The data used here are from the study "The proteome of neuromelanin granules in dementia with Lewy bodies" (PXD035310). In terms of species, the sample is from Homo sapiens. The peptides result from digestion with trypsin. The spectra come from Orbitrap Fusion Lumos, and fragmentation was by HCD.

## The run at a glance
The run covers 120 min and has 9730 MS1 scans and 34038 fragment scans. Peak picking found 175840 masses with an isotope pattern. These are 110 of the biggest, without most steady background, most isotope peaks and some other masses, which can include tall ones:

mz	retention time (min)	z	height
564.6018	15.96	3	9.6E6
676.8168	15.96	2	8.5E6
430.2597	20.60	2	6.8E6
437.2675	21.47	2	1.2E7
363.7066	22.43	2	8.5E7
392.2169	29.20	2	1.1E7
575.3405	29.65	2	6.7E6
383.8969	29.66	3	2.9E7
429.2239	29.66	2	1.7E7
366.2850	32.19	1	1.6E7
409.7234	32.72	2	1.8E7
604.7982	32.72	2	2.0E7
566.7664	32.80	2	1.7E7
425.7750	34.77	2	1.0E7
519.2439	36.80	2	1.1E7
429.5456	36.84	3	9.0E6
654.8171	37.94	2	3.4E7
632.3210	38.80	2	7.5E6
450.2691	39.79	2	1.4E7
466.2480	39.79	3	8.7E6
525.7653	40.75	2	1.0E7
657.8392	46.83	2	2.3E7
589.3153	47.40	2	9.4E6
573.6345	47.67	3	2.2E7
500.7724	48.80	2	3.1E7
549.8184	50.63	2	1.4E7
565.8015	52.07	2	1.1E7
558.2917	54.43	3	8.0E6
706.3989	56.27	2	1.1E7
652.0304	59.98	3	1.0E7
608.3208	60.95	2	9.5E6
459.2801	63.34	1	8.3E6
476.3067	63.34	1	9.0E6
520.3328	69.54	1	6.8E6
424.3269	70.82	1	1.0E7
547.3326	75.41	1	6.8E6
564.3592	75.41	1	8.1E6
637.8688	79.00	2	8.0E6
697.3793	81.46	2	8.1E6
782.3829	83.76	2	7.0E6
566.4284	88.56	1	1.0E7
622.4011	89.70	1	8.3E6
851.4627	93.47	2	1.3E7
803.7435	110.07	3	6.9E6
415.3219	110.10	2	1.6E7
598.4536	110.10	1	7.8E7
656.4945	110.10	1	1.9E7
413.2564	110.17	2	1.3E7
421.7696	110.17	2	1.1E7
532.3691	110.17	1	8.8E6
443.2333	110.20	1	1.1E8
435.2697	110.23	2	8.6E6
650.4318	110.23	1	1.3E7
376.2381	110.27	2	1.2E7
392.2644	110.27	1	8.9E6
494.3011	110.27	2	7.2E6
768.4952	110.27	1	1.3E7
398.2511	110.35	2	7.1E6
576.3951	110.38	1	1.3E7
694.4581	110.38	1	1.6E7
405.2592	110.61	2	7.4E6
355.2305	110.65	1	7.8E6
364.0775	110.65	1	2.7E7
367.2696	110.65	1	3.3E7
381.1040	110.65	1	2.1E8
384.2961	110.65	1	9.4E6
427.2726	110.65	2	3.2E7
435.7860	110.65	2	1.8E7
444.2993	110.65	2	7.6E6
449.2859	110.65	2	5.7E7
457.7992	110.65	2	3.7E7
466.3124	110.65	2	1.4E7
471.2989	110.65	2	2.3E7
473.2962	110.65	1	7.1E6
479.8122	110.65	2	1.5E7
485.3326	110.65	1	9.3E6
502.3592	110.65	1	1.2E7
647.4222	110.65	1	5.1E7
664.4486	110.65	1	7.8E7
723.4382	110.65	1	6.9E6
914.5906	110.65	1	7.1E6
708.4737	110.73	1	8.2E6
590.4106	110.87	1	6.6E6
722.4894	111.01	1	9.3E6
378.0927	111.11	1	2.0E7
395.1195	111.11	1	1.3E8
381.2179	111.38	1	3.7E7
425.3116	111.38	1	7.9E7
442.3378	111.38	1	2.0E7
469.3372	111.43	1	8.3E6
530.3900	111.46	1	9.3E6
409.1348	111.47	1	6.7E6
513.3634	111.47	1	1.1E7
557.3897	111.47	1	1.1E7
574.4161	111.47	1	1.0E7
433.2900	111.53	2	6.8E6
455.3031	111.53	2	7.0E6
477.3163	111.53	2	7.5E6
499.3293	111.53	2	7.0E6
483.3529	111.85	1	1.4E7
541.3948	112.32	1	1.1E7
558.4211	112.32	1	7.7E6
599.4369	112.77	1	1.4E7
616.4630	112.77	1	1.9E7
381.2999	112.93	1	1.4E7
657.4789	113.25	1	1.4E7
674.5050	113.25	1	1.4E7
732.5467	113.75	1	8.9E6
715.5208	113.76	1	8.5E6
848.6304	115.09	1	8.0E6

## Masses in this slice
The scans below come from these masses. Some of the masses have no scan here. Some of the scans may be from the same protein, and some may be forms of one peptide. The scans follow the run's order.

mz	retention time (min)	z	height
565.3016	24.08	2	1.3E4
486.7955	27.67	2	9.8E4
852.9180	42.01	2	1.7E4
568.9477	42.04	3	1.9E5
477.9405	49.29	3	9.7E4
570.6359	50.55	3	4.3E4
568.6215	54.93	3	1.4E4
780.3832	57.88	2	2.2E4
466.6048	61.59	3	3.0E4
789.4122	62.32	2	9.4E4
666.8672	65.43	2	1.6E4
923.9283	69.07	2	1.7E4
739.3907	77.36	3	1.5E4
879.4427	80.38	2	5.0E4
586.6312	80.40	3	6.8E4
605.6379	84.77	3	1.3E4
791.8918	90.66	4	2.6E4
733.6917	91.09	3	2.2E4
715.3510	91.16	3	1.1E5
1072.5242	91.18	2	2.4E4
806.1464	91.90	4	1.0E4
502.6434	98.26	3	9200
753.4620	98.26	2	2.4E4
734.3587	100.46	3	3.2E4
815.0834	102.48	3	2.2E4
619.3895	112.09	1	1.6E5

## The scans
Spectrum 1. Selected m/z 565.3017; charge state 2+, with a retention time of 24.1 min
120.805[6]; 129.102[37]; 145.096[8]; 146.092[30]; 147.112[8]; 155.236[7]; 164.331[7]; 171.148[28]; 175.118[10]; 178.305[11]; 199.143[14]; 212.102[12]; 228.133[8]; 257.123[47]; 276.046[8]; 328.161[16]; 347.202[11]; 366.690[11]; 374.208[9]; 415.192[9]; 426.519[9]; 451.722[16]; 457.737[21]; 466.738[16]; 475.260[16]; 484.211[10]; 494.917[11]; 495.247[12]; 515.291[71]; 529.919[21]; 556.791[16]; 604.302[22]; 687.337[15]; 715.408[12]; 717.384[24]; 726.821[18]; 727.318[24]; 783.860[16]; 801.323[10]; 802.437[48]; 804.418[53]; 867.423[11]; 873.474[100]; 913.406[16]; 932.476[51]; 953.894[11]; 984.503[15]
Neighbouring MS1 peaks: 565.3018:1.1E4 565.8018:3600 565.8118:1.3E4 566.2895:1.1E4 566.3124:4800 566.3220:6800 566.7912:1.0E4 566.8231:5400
Sequences that fit: {"[+57.0215]-AQASSIPVGSR": "favoured, 75%"}
Assigned peaks:
175.12: y1+
257.12: b2+
328.16: b3+
415.19: b4+
484.21: b5-H2O+
515.29: y5+
556.79: p-NH3++
715.41: y7+
802.44: y8+
873.47: y9+
984.50: y10-NH3+

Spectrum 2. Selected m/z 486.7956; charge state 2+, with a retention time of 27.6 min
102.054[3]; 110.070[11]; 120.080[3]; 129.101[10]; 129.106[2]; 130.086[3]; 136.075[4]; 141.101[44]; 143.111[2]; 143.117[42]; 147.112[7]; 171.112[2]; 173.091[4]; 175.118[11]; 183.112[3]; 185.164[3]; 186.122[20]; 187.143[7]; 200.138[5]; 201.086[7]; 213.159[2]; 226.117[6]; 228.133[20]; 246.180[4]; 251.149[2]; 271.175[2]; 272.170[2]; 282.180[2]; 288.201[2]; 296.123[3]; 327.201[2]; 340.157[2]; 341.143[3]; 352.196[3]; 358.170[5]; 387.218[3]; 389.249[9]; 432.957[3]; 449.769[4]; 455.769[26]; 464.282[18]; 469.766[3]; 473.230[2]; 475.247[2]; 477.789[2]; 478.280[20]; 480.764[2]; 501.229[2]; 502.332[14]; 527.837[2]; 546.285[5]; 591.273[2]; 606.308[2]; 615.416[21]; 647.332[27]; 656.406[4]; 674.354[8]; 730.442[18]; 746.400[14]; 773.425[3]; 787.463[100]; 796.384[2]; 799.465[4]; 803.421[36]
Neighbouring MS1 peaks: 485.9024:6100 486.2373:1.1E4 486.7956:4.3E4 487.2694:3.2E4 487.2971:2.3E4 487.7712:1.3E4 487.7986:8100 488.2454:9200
Sequences that fit: {"[+57.0215]-KGDIITIR": "favoured, 80%", "K[+57.0215]GDIITIR": "outside chance, 10%"}
Too few site-determining ions to place the modification firmly.
Assigned peaks, assuming the first:
175.12: y1+
186.12: b1+
226.12: b2-NH3+
271.18: y2-NH3+
288.20: y2+
340.16: b3-H2O+
341.14: b3-NH3+
358.17: b3+
389.25: y3+
477.79: p-H2O++
478.28: p-NH3++
502.33: y4+
615.42: y5+
730.44: y6+
787.46: y7+

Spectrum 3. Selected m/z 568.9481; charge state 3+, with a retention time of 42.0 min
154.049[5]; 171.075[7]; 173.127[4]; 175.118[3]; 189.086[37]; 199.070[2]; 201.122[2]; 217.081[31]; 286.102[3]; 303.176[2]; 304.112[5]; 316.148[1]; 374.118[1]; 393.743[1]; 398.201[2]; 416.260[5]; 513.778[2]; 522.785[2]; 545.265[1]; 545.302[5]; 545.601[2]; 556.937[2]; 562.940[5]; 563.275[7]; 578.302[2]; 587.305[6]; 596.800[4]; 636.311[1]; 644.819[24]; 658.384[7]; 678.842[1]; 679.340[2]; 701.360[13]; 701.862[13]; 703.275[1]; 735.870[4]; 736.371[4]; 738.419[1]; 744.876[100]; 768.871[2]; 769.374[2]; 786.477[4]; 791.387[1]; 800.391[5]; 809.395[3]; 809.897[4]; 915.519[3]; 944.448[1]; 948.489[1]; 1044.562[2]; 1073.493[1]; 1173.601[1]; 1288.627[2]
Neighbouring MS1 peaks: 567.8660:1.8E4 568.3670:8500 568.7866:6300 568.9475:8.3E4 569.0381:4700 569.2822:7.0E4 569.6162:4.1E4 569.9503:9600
Sequences that fit: {"SESLDEEEKLELQR": "secure, 99%"}
Assigned peaks:
173.13: int(SL-CO)
175.12: y1+
189.09: a2+
199.07: b2-H2O+
201.12: int(SL)
217.08: b2+
286.10: b3-H2O+
303.18: y2+
304.11: b3+
316.15: int(SLD)
374.12: int(DEE)
393.74: y6++
416.26: y3+
513.78: y8-H2O++
522.79: y8++
545.30: y4+
562.94: p-H2O+++
563.28: p-NH3+++
578.30: y9-H2O++
587.31: y9++
636.31: y10-NH3++
644.82: y10++
658.38: y5+
701.36: y11++
701.86: y11++ iso1
735.87: y12-H2O++
736.37: y12-H2O++ iso1
744.88: y12++
786.48: y6+
800.39: y13-H2O++
809.40: y13++
809.90: y13++ iso1
915.52: y7+
1044.56: y8+
1173.60: y9+
1288.63: y10+

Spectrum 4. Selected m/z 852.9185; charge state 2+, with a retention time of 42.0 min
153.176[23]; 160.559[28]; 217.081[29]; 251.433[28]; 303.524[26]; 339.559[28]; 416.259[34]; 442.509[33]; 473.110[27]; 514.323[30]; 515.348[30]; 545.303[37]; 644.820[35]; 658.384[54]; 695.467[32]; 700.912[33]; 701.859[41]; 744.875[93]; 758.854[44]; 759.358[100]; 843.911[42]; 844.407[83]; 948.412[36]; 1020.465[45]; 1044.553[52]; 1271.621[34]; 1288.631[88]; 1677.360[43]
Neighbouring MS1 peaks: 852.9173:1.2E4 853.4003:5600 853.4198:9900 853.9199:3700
The same neutral mass as scan 3, in a different charge state and at about the same time. The peaks in common include that scan's b2+, y3+, y4+, y5+, y8+, y10+, y10++ and y12++.
Sequences that fit: {"SESLDEEEKLELQR": "probable, 90%"}
Assigned peaks:
217.08: b2+
416.26: y3+
545.30: y4+
644.82: y10++
658.38: y5+
744.88: y12++
843.91: p-H2O++
844.41: p-NH3++
1044.55: y8+
1288.63: y10+

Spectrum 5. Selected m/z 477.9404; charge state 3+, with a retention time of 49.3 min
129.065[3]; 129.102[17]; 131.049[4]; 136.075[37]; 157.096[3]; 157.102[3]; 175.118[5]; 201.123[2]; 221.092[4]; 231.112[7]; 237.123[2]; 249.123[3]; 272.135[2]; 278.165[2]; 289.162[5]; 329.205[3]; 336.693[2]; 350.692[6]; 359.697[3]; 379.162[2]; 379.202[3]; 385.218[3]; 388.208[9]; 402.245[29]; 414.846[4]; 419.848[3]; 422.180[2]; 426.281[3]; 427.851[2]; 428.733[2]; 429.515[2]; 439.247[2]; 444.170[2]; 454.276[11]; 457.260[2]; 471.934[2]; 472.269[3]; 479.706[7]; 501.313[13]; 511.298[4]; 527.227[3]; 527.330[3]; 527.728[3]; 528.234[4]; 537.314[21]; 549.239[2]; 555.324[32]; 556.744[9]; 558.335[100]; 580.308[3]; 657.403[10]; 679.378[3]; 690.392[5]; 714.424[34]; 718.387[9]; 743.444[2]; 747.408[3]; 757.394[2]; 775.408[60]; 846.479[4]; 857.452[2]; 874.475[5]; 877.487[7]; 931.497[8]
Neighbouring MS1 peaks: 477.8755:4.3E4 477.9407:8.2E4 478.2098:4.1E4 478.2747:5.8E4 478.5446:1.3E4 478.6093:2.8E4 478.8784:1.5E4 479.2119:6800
Sequences that fit: {"RSPLTYGVGVLNR": "secure, 99%"}
Assigned peaks:
129.10: int(GV-CO)
136.08: Imm-Y
157.10: int(GV)
175.12: y1+
221.09: int(YG)
272.14: y2-NH3+
278.17: b5++
289.16: y2+
329.21: y6++
350.69: b6-H2O++
359.70: b6++
379.20: b7-H2O++
385.22: y3-NH3+
388.21: b7++
402.25: y3+
426.28: a4+
428.73: b8-H2O++
439.25: y8++
454.28: b4+
471.93: p-H2O+++
472.27: p-NH3+++
501.31: y4+
527.33: a5+
537.31: b5-H2O+
555.32: b5+
558.34: y5+
657.40: y6+
690.39: a6+
714.42: y7+
718.39: b6+
747.41: a7+
757.39: b7-H2O+
775.41: b7+
846.48: a8+
857.45: b8-NH3+
874.48: b8+
877.49: y8+
931.50: b9+

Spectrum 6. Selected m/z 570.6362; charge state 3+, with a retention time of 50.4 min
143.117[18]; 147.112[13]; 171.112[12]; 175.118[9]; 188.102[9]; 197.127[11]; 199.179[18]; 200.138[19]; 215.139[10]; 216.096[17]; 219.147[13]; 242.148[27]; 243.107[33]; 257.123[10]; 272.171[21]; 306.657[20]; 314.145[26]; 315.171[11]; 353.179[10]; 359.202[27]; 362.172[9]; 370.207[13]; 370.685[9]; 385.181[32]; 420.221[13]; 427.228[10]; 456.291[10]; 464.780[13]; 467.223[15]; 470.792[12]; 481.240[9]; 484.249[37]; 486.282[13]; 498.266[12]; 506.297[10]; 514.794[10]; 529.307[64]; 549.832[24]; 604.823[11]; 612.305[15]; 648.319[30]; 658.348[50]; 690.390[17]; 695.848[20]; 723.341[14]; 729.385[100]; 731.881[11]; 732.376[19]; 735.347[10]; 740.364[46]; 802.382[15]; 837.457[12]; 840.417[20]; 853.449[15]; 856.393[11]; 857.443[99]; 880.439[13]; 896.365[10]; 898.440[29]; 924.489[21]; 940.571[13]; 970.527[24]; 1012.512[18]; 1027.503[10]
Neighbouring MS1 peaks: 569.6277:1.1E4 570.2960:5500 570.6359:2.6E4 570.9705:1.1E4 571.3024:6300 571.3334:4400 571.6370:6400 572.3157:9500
Sequences that fit: {"[+57.0215]-GQAAVQQLQAEGLSPR": "uncertain, 60%"}
Assigned peaks:
143.12: int(AV-CO)
171.11: int(AV)
175.12: y1+
242.15: int(QL)
243.11: b2+
257.12: int(QQ)
272.17: y2+
314.15: b3+
359.20: y3+
370.21: int(QQL)
385.18: b4+
420.22: y8-H2O++
427.23: int(AVQQ)
467.22: b5-NH3+
484.25: b5+
498.27: int(QQLQ)
529.31: y5+
604.82: y11-H2O++
612.31: b6+
658.35: y6+
723.34: b7-NH3+
729.39: y7+
740.36: b7+
840.42: y8-NH3+
853.45: b8+
857.44: y8+
970.53: y9+

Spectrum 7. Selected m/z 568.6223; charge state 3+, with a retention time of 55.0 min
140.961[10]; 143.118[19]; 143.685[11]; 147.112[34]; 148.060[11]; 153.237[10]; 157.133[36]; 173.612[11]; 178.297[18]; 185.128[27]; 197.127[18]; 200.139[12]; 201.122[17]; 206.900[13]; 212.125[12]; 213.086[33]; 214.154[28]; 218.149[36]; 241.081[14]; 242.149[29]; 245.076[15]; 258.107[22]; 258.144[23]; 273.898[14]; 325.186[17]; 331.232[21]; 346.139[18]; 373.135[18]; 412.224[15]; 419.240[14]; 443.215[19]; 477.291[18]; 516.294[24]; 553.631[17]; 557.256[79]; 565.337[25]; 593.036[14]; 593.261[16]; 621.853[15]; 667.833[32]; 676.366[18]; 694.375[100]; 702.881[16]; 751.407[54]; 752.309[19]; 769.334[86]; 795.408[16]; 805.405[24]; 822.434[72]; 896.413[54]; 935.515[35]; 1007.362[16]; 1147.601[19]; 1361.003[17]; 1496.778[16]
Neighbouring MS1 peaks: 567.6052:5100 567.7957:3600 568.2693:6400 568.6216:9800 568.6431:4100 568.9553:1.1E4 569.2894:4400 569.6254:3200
Sequences that fit: {"LAEENPDLQEAYIAK": "secure, 99%"}
Assigned peaks:
147.11: y1+
157.13: a2+
185.13: b2+
200.14: y2-H2O+
201.12: y2-NH3+
213.09: int(PD)
214.15: int(LQ-CO)
218.15: y2+
242.15: int(LQ)
258.11: int(QE)
331.23: y3+
373.14: int(EEN)
443.22: b4+
557.26: b5+
565.34: y5+
676.37: y6-H2O+
694.38: y6+
752.31: b7-NH3+
769.33: b7+
805.41: y7-NH3+
822.43: y7+
935.52: y8+
1147.60: y10+

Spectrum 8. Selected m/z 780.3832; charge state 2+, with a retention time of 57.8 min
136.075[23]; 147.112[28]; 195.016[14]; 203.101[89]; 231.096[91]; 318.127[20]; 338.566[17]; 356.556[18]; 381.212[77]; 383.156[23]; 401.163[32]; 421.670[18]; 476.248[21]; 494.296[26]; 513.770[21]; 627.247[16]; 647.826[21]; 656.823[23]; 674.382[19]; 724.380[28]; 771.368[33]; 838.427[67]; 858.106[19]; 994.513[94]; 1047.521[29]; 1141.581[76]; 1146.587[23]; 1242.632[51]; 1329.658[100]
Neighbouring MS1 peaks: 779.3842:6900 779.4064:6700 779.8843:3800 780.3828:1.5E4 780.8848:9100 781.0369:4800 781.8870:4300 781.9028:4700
Sequences that fit: {"TESTFK[+27.9949]NTEISFK": "probable, 90%"}
Assigned peaks:
147.11: y1+
203.10: a2+
231.10: b2+
318.13: b3+
381.21: y3+
401.16: b4-H2O+
494.30: y4+
656.82: y11-NH3++
724.38: y6+
771.37: p-H2O++
838.43: y7+
994.51: y8+
1141.58: y9+
1242.63: y10+
1329.66: y11+

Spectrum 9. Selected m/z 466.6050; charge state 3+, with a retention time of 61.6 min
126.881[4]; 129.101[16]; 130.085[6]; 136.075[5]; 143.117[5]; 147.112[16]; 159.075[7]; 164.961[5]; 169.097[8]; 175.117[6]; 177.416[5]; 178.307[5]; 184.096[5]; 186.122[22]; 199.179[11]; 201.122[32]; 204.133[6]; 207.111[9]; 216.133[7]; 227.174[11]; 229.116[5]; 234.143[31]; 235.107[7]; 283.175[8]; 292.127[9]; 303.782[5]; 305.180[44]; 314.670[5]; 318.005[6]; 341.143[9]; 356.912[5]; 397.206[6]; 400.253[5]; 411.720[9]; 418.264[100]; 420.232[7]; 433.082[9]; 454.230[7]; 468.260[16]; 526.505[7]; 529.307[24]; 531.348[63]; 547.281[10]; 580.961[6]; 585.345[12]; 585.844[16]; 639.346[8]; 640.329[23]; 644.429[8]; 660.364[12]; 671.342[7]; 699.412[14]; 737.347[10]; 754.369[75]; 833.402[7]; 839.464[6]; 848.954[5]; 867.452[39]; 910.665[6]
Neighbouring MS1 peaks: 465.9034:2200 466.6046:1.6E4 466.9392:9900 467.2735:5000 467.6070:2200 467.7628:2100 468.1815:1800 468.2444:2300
Sequences that fit: {"DLK[+57.0215]PENLLLASK": "uncertain, 40%", "DLKPE[+57.0215]NLLLASK": "outside chance, 15%", "[+57.0215]-DLKPENLLLASK": "outside chance, 15%"}
Too few site-determining ions to place the modification firmly.
Assigned peaks, assuming the first:
129.10: y1-H2O+
130.09: y1-NH3+
147.11: y1+
159.08: int(AS)
199.18: int(LL-CO)
201.12: a2+
216.13: y2-H2O+
227.17: int(LL)
229.12: b2+
234.14: y2+
283.18: int(K[+57.0215]P)
305.18: y3+
341.14: int(PEN)
397.21: b3-NH3+
400.25: y4-H2O+
418.26: y4+
454.23: int(PENL)
531.35: y5+
585.35: y10++
585.84: y10++ iso1
640.33: b5+
644.43: y6+
737.35: b6-NH3+
754.37: b6+
867.45: b7+

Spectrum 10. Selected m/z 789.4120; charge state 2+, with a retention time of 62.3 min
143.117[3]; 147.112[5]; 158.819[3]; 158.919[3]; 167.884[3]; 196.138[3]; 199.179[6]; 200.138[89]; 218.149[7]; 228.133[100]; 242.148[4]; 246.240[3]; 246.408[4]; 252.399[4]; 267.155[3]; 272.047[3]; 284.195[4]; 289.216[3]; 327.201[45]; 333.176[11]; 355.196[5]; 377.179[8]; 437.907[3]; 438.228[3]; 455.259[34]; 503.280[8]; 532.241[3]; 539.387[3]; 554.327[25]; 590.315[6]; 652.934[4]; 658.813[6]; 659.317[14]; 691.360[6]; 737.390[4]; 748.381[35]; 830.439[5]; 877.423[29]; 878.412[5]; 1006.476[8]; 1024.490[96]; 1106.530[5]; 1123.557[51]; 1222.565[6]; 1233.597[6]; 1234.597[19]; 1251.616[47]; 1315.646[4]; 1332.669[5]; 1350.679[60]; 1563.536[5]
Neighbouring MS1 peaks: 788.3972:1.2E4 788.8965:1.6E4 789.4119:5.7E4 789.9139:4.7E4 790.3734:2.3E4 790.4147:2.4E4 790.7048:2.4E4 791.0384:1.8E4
Sequences that fit: {"[+57.0215]-AVVQVFEGTSGIDAK": "favoured, 70%"}
Assigned peaks:
147.11: y1+
200.14: a2+
218.15: y2+
228.13: b2+
327.20: b3+
333.18: y3+
455.26: b4+
503.28: y5+
554.33: b5+
590.32: y6+
691.36: y7+
748.38: y8+
830.44: b7+
877.42: y9+
1006.48: y10-H2O+
1024.49: y10+
1106.53: y11-NH3+
1123.56: y11+
1233.60: y12-H2O+
1234.60: y12-NH3+
1251.62: y12+
1332.67: y13-H2O+
1350.68: y13+

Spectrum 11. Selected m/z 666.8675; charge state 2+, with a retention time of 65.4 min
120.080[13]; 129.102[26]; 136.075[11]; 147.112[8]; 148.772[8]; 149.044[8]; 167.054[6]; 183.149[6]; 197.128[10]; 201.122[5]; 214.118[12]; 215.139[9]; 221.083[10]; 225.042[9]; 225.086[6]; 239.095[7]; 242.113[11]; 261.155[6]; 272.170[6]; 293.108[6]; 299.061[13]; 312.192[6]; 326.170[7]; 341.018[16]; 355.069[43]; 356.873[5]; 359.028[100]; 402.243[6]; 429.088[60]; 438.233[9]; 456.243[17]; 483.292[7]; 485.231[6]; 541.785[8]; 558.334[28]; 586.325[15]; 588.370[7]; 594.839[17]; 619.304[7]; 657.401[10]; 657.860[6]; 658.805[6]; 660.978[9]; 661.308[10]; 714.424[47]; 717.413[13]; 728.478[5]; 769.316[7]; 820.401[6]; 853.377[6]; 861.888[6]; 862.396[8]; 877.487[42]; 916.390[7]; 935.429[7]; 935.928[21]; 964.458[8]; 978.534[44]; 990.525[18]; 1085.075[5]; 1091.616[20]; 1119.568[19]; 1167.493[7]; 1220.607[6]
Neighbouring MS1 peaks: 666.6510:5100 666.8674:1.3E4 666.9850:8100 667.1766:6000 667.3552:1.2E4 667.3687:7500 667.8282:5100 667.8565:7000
Against scan 5, this peptide measures about 99.08 Da lighter. Shared peaks include scan 5's y3+, y5+, y6+, y7+ and y8+. Moved by the same mass: that scan's b5+ to 456.24 (b4+ here), b6+ to 619.30 (b5+ here).
Sequences that fit: {"[+57.0215]-SPLTYGVGVLNR": "probable, 85%"}
Assigned peaks:
136.08: Imm-Y
214.12: a2+
242.11: b2+
312.19: int(PLT)
402.24: y3+
438.23: b4-H2O+
456.24: b4+
558.33: y5+
586.33: y11-NH3++
594.84: y11++
619.30: b5+
657.40: y6+
657.86: p-H2O++
714.42: y7+
877.49: y8+
978.53: y9+
1091.62: y10+

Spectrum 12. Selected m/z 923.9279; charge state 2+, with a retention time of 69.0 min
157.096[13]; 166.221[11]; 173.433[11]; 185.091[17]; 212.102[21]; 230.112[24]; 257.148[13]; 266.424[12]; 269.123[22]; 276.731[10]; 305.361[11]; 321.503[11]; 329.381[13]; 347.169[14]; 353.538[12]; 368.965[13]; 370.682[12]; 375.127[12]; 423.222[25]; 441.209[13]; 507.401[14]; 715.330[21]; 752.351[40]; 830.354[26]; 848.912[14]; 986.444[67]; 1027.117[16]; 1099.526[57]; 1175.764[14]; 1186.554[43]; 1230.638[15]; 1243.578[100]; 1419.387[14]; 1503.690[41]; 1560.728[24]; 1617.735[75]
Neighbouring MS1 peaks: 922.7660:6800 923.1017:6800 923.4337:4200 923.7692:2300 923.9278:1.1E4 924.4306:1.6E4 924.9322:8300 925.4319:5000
Sequences that fit: unknown

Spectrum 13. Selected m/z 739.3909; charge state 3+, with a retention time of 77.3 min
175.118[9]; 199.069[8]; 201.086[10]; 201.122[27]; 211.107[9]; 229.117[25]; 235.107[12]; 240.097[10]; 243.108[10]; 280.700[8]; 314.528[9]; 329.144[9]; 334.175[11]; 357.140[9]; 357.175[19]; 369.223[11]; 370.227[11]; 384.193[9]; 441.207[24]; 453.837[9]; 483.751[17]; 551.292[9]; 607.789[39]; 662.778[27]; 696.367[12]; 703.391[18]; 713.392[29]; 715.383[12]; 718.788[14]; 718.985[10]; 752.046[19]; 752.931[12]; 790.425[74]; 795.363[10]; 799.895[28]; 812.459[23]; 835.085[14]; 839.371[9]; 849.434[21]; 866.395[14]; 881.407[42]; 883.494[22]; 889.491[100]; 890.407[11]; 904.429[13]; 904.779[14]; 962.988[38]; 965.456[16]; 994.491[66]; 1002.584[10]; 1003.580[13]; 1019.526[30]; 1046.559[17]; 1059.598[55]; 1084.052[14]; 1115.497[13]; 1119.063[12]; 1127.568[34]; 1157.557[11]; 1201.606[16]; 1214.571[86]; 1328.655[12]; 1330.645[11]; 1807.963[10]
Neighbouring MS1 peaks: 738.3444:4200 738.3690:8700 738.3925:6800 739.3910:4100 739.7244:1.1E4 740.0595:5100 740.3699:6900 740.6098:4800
Sequences that fit: unknown

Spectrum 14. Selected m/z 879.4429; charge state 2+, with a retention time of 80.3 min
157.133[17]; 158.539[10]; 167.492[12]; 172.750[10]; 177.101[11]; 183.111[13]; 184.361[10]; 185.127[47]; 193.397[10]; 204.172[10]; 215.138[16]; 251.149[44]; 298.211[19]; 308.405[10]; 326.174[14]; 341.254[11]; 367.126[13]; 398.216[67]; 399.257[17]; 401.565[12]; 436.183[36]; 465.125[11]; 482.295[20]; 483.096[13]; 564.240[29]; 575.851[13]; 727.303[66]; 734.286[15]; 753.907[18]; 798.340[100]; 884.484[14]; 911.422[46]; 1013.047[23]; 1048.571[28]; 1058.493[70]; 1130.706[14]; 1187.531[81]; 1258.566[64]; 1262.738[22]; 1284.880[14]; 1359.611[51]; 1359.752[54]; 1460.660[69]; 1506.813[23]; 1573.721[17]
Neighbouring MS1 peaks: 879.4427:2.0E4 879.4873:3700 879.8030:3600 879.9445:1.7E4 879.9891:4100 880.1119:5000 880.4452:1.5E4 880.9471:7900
Sequences that fit: {"LALTTAEFLAYQC[+57.0215]EK": "secure, 99%"}
Assigned peaks:
157.13: a2+
185.13: b2+
215.14: int(LT)
298.21: b3+
399.26: b4+
436.18: y3+
482.30: b5-H2O+
564.24: y4+
727.30: y5+
798.34: y6+
911.42: y7+
1058.49: y8+
1187.53: y9+
1258.57: y10+
1359.61: y11+
1460.66: y12+

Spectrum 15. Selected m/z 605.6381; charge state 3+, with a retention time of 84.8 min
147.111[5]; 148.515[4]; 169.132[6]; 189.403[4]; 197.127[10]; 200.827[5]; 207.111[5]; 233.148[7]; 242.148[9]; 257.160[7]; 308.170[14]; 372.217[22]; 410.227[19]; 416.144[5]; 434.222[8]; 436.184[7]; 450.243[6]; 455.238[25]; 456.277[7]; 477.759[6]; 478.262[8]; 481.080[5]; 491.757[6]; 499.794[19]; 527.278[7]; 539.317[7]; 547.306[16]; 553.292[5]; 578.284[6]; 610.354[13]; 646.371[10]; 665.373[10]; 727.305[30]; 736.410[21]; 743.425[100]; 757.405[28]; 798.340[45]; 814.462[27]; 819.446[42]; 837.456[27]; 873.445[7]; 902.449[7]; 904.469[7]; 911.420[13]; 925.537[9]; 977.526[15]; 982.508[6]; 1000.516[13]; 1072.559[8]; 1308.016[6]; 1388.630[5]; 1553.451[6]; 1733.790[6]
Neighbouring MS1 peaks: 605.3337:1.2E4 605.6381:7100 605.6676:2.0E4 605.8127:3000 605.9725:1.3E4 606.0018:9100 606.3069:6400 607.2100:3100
Relative to scan 14, the neutral mass is about 57.02 Da heavier. Recurring here: that scan's y3+, y5+, y6+ and y7+. Moved by the same mass: scan 14's b2+ to 242.15, b4+ to 456.28.
Sequences that fit: {"[+57.0215]-LALTTAEFLAYQC[+57.0215]EK": "favoured, 70%"}
Assigned peaks:
147.11: y1+
242.15: b2+
436.18: y3+
456.28: b4+
539.32: b5-H2O+
610.35: b6-H2O+
727.31: y5+
757.41: b7+
798.34: y6+
904.47: b8+
911.42: y7+

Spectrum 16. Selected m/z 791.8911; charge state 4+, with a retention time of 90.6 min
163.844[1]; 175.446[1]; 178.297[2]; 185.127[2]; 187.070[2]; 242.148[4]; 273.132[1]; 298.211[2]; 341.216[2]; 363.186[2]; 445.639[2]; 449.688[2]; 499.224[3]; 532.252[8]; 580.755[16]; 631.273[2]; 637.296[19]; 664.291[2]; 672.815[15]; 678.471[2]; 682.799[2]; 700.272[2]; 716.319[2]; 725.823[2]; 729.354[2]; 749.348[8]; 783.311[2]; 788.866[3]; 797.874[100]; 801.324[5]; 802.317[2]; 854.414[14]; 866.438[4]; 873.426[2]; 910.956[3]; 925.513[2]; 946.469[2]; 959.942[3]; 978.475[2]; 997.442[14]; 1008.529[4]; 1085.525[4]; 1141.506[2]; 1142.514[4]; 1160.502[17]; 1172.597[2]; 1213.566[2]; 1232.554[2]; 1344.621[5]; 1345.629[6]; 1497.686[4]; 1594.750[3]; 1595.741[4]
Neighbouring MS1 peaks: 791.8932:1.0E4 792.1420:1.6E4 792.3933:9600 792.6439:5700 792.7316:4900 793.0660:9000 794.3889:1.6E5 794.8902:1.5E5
Sequences that fit: {"SPEEGAETPVYLALLPPDAEGPHGQFVSEK": "favoured, 80%", "PSEEGAETPVYLALLPPDAEGPHGQFVSEK": "outside chance, 5%"}
The peaks leave doubt about the order of one residue pair.
Assigned peaks, assuming the first:
185.13: int(LA)
187.07: int(EG)
298.21: int(LAL)
363.19: y3+
532.25: y15+++
700.27: b7+
749.35: y14++
783.31: b8-H2O+
788.87: y15-H2O++
797.87: y15++
801.32: b8+
854.41: y16++
910.96: y17++
946.47: y18++
997.44: b10+
1085.53: y10+
1160.50: b11+
1344.62: b13+
1345.63: b13+ iso1
1497.69: y14+
1594.75: y15+
1595.74: y15+ iso1

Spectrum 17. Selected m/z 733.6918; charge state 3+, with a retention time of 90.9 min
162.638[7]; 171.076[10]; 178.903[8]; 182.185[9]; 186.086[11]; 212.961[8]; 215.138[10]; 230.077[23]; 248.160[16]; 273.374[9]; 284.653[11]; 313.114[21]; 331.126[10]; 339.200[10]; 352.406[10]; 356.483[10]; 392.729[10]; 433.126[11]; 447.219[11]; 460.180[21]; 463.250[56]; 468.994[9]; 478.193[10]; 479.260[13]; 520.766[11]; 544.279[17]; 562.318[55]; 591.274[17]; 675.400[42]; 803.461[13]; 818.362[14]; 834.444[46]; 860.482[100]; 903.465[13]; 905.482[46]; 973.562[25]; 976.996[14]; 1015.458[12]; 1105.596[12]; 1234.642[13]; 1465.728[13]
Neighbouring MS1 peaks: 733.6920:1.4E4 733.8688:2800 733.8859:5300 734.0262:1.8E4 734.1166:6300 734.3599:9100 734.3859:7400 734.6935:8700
Sequences that fit: {"NDTFLGSTEC[+57.0215]TLGQIVSQTK": "secure, 99%"}
Assigned peaks:
186.09: int(GQ)
215.14: int(TL)
230.08: b2+
248.16: y2+
313.11: b3-H2O+
331.13: b3+
460.18: b4-H2O+
463.25: y4+
478.19: b4+
562.32: y5+
591.27: b5+
675.40: y6+
803.46: y7+
818.36: b8-H2O+
860.48: y8+
973.56: y9+
1234.64: y11+

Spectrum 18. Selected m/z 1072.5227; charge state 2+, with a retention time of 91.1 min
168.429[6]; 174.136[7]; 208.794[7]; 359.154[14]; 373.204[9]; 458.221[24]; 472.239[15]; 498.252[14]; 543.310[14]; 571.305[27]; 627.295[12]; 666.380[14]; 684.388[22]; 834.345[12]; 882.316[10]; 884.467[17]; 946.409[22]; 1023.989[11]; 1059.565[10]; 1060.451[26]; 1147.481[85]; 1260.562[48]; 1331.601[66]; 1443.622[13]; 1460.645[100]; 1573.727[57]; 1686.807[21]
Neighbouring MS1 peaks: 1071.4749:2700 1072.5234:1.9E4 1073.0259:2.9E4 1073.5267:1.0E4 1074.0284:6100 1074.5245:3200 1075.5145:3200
Sequences that fit: {"VTEQLIEAISNGDFESYTK": "secure, 99%"}
Assigned peaks:
359.15: int(TEQ)
458.22: b4+
472.24: int(TEQL)
498.25: y4+
543.31: a5+
571.31: b5+
627.30: y5+
666.38: b6-H2O+
684.39: b6+
884.47: b8+
946.41: y8+
1060.45: y9+
1147.48: y10+
1260.56: y11+
1331.60: y12+
1443.62: y13-NH3+
1460.65: y13+
1573.73: y14+
1686.81: y15+

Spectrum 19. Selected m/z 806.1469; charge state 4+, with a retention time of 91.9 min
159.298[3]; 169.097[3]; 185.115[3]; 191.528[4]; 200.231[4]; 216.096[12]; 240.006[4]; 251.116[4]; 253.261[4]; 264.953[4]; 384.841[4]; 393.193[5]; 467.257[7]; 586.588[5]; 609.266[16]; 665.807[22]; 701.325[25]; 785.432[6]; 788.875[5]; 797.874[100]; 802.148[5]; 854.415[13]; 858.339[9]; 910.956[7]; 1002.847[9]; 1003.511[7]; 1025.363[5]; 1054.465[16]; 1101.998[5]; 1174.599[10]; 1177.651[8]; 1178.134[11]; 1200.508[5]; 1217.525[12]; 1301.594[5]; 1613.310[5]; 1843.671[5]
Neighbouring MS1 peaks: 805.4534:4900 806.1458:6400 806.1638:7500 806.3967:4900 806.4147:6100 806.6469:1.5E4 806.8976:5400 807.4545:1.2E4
Sequences that fit: not identified

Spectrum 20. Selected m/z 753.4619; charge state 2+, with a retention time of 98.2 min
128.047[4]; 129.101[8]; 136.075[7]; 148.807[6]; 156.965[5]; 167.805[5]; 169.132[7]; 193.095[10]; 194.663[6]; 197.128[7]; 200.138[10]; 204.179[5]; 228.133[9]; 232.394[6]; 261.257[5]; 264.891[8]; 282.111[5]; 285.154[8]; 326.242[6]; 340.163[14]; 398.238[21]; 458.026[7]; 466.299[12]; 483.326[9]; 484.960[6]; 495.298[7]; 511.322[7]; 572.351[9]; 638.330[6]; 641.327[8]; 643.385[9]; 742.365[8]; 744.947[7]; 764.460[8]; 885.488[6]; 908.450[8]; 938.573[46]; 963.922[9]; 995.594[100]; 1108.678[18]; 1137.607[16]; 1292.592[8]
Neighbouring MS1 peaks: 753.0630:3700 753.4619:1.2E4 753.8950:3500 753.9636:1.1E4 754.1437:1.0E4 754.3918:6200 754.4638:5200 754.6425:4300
Sequences that fit: {"IGLNIGPVVAGVIGAR": "probable, 90%"}
Assigned peaks:
169.13: int(PV-CO)
197.13: int(PV)
200.14: int(LN-CO)
228.13: int(LN)
285.15: int(GLN)
398.24: b4+
483.33: a5+
511.32: b5+
572.35: y6+
643.39: y7+
744.95: p-NH3++
764.46: b8+
938.57: y10+
995.59: y11+
1108.68: y12+

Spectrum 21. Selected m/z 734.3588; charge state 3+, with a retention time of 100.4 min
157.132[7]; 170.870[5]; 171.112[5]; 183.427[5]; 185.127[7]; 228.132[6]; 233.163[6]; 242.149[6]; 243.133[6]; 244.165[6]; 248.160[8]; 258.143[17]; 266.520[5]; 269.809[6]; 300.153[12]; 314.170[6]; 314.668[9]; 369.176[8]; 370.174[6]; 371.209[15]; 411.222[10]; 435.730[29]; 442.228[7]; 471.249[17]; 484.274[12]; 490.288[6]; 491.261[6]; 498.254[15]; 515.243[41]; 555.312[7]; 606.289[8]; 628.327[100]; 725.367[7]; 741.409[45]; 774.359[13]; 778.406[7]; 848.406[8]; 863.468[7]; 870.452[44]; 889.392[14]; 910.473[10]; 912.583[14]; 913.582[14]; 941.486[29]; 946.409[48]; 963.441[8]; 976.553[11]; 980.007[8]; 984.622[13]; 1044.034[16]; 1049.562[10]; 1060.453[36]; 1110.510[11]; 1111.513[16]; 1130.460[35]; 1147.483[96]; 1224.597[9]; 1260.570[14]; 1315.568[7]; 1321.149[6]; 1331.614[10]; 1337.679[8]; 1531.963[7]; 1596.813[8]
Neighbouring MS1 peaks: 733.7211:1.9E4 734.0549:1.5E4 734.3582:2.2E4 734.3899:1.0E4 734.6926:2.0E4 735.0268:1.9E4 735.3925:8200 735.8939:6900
Against scan 18, the neutral mass is about 57.02 Da heavier. The peaks in common include scan 18's y4+, y8+, y9+, y10+, y11+ and y12+. Shifted by that mass: scan 18's b4+ to 515.24, b5+ to 628.33, b6+ to 741.41, b8+ to 941.49.
Sequences that fit: {"[+57.0215]-VTEQLIEAISNGDFESYTK": "favoured, 70%"}
Assigned peaks:
157.13: int(AI-CO)
185.13: int(AI)
242.15: int(QL)
243.13: int(IE)
248.16: y2+
258.14: b2+
314.17: int(IEA)
369.18: b3-H2O+
411.22: y3+
484.27: int(EQLI)
498.25: y4+
515.24: b4+
628.33: b5+
741.41: b6+
774.36: y6+
870.45: b7+
889.39: y7+
941.49: b8+
946.41: y8+
1060.45: y9+
1130.46: y10-NH3+
1147.48: y10+
1260.57: y11+
1331.61: y12+

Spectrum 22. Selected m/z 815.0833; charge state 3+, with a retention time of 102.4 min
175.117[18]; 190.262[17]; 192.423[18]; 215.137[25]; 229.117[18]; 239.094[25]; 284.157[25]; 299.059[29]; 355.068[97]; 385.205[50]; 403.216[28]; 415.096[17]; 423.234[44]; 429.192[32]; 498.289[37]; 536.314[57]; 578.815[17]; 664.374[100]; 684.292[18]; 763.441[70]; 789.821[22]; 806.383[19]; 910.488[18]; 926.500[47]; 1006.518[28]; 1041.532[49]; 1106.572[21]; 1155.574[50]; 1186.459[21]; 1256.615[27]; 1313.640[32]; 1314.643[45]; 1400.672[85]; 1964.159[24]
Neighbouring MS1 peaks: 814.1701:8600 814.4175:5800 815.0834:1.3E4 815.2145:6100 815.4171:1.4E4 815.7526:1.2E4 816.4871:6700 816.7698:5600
Sequences that fit: {"STITIVAEEVSGTNDYVQLTFR": "secure, 99%"}
Assigned peaks:
175.12: y1+
215.14: int(TI)
229.12: int(EV)
284.16: b3-H2O+
385.21: b4-H2O+
403.22: b4+
423.23: y3+
429.19: int(VAEE)
498.29: b5-H2O+
536.31: y4+
664.37: y5+
763.44: y6+
806.38: y14-NH3++
926.50: y7+
1041.53: y8+
1155.57: y9+
1256.62: y10+
1313.64: y11+
1314.64: y11+ iso1
1400.67: y12+

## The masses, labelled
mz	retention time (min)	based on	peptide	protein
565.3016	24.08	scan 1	[+57.0215]-AQASSIPVGSR (uncertain)	TBCB, if the peptide is right
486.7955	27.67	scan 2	[+57.0215]-KGDIITIR (site uncertain)	PMP2
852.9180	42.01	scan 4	SESLDEEEKLELQR	ARPP21 (or a close relative)
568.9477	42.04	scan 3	SESLDEEEKLELQR	ARPP21 (or a close relative)
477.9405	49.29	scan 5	RSPLTYGVGVLNR	HSPA12A (or a close relative)
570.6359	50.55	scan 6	[+57.0215]-GQAAVQQLQAEGLSPR (uncertain)	CBR1 (or a close relative), if the peptide is right
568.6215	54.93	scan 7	LAEENPDLQEAYIAK	GDAP1
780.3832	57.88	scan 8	TESTFK[+27.9949]NTEISFK	PMP2
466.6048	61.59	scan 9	DLK[+57.0215]PENLLLASK (only a guess)	CAMK2A (or a close relative), if the peptide is right
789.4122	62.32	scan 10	[+57.0215]-AVVQVFEGTSGIDAK (uncertain)	ATP6V1B2, if the peptide is right
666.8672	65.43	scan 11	[+57.0215]-SPLTYGVGVLNR	HSPA12A (or a close relative)
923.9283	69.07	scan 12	unlabelled	-
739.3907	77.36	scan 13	unlabelled	-
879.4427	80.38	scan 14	LALTTAEFLAYQC[+57.0215]EK	ATP6V1B2 (or a close relative)
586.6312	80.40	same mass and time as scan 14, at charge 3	LALTTAEFLAYQC[+57.0215]EK	ATP6V1B2 (or a close relative)
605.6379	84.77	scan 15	[+57.0215]-LALTTAEFLAYQC[+57.0215]EK (uncertain)	ATP6V1B2 (or a close relative), if the peptide is right
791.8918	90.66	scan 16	SPEEGAETPVYLALLPPDAEGPHGQFVSEK (uncertain)	CBR1, if the peptide is right
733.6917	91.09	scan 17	NDTFLGSTEC[+57.0215]TLGQIVSQTK	CPNE6
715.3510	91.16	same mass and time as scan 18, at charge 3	VTEQLIEAISNGDFESYTK	CAMK2A
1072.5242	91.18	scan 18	VTEQLIEAISNGDFESYTK	CAMK2A
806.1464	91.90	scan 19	unlabelled	-
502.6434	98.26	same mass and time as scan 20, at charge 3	IGLNIGPVVAGVIGAR	ADCY5
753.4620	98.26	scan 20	IGLNIGPVVAGVIGAR	ADCY5
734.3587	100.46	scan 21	[+57.0215]-VTEQLIEAISNGDFESYTK (uncertain)	CAMK2A, if the peptide is right
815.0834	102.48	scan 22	STITIVAEEVSGTNDYVQLTFR	CPNE6
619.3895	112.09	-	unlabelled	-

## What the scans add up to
- Scans 2 and 8: 2 peptides of Myelin P2 protein (PMP2, P02689). These scans cover residues 46-66 of its 132 residues.
- Scans 5 and 11: 2 peptides of Heat shock 70 kDa protein 12A (HSPA12A, O43301). These scans cover residues 532-544 of its 675 residues. Each could also come from a close relative.
- Scans 17 and 22: 2 peptides of Copine-6 (CPNE6, O95741). These scans cover residues 103-122 and 138-159 of its 557 residues.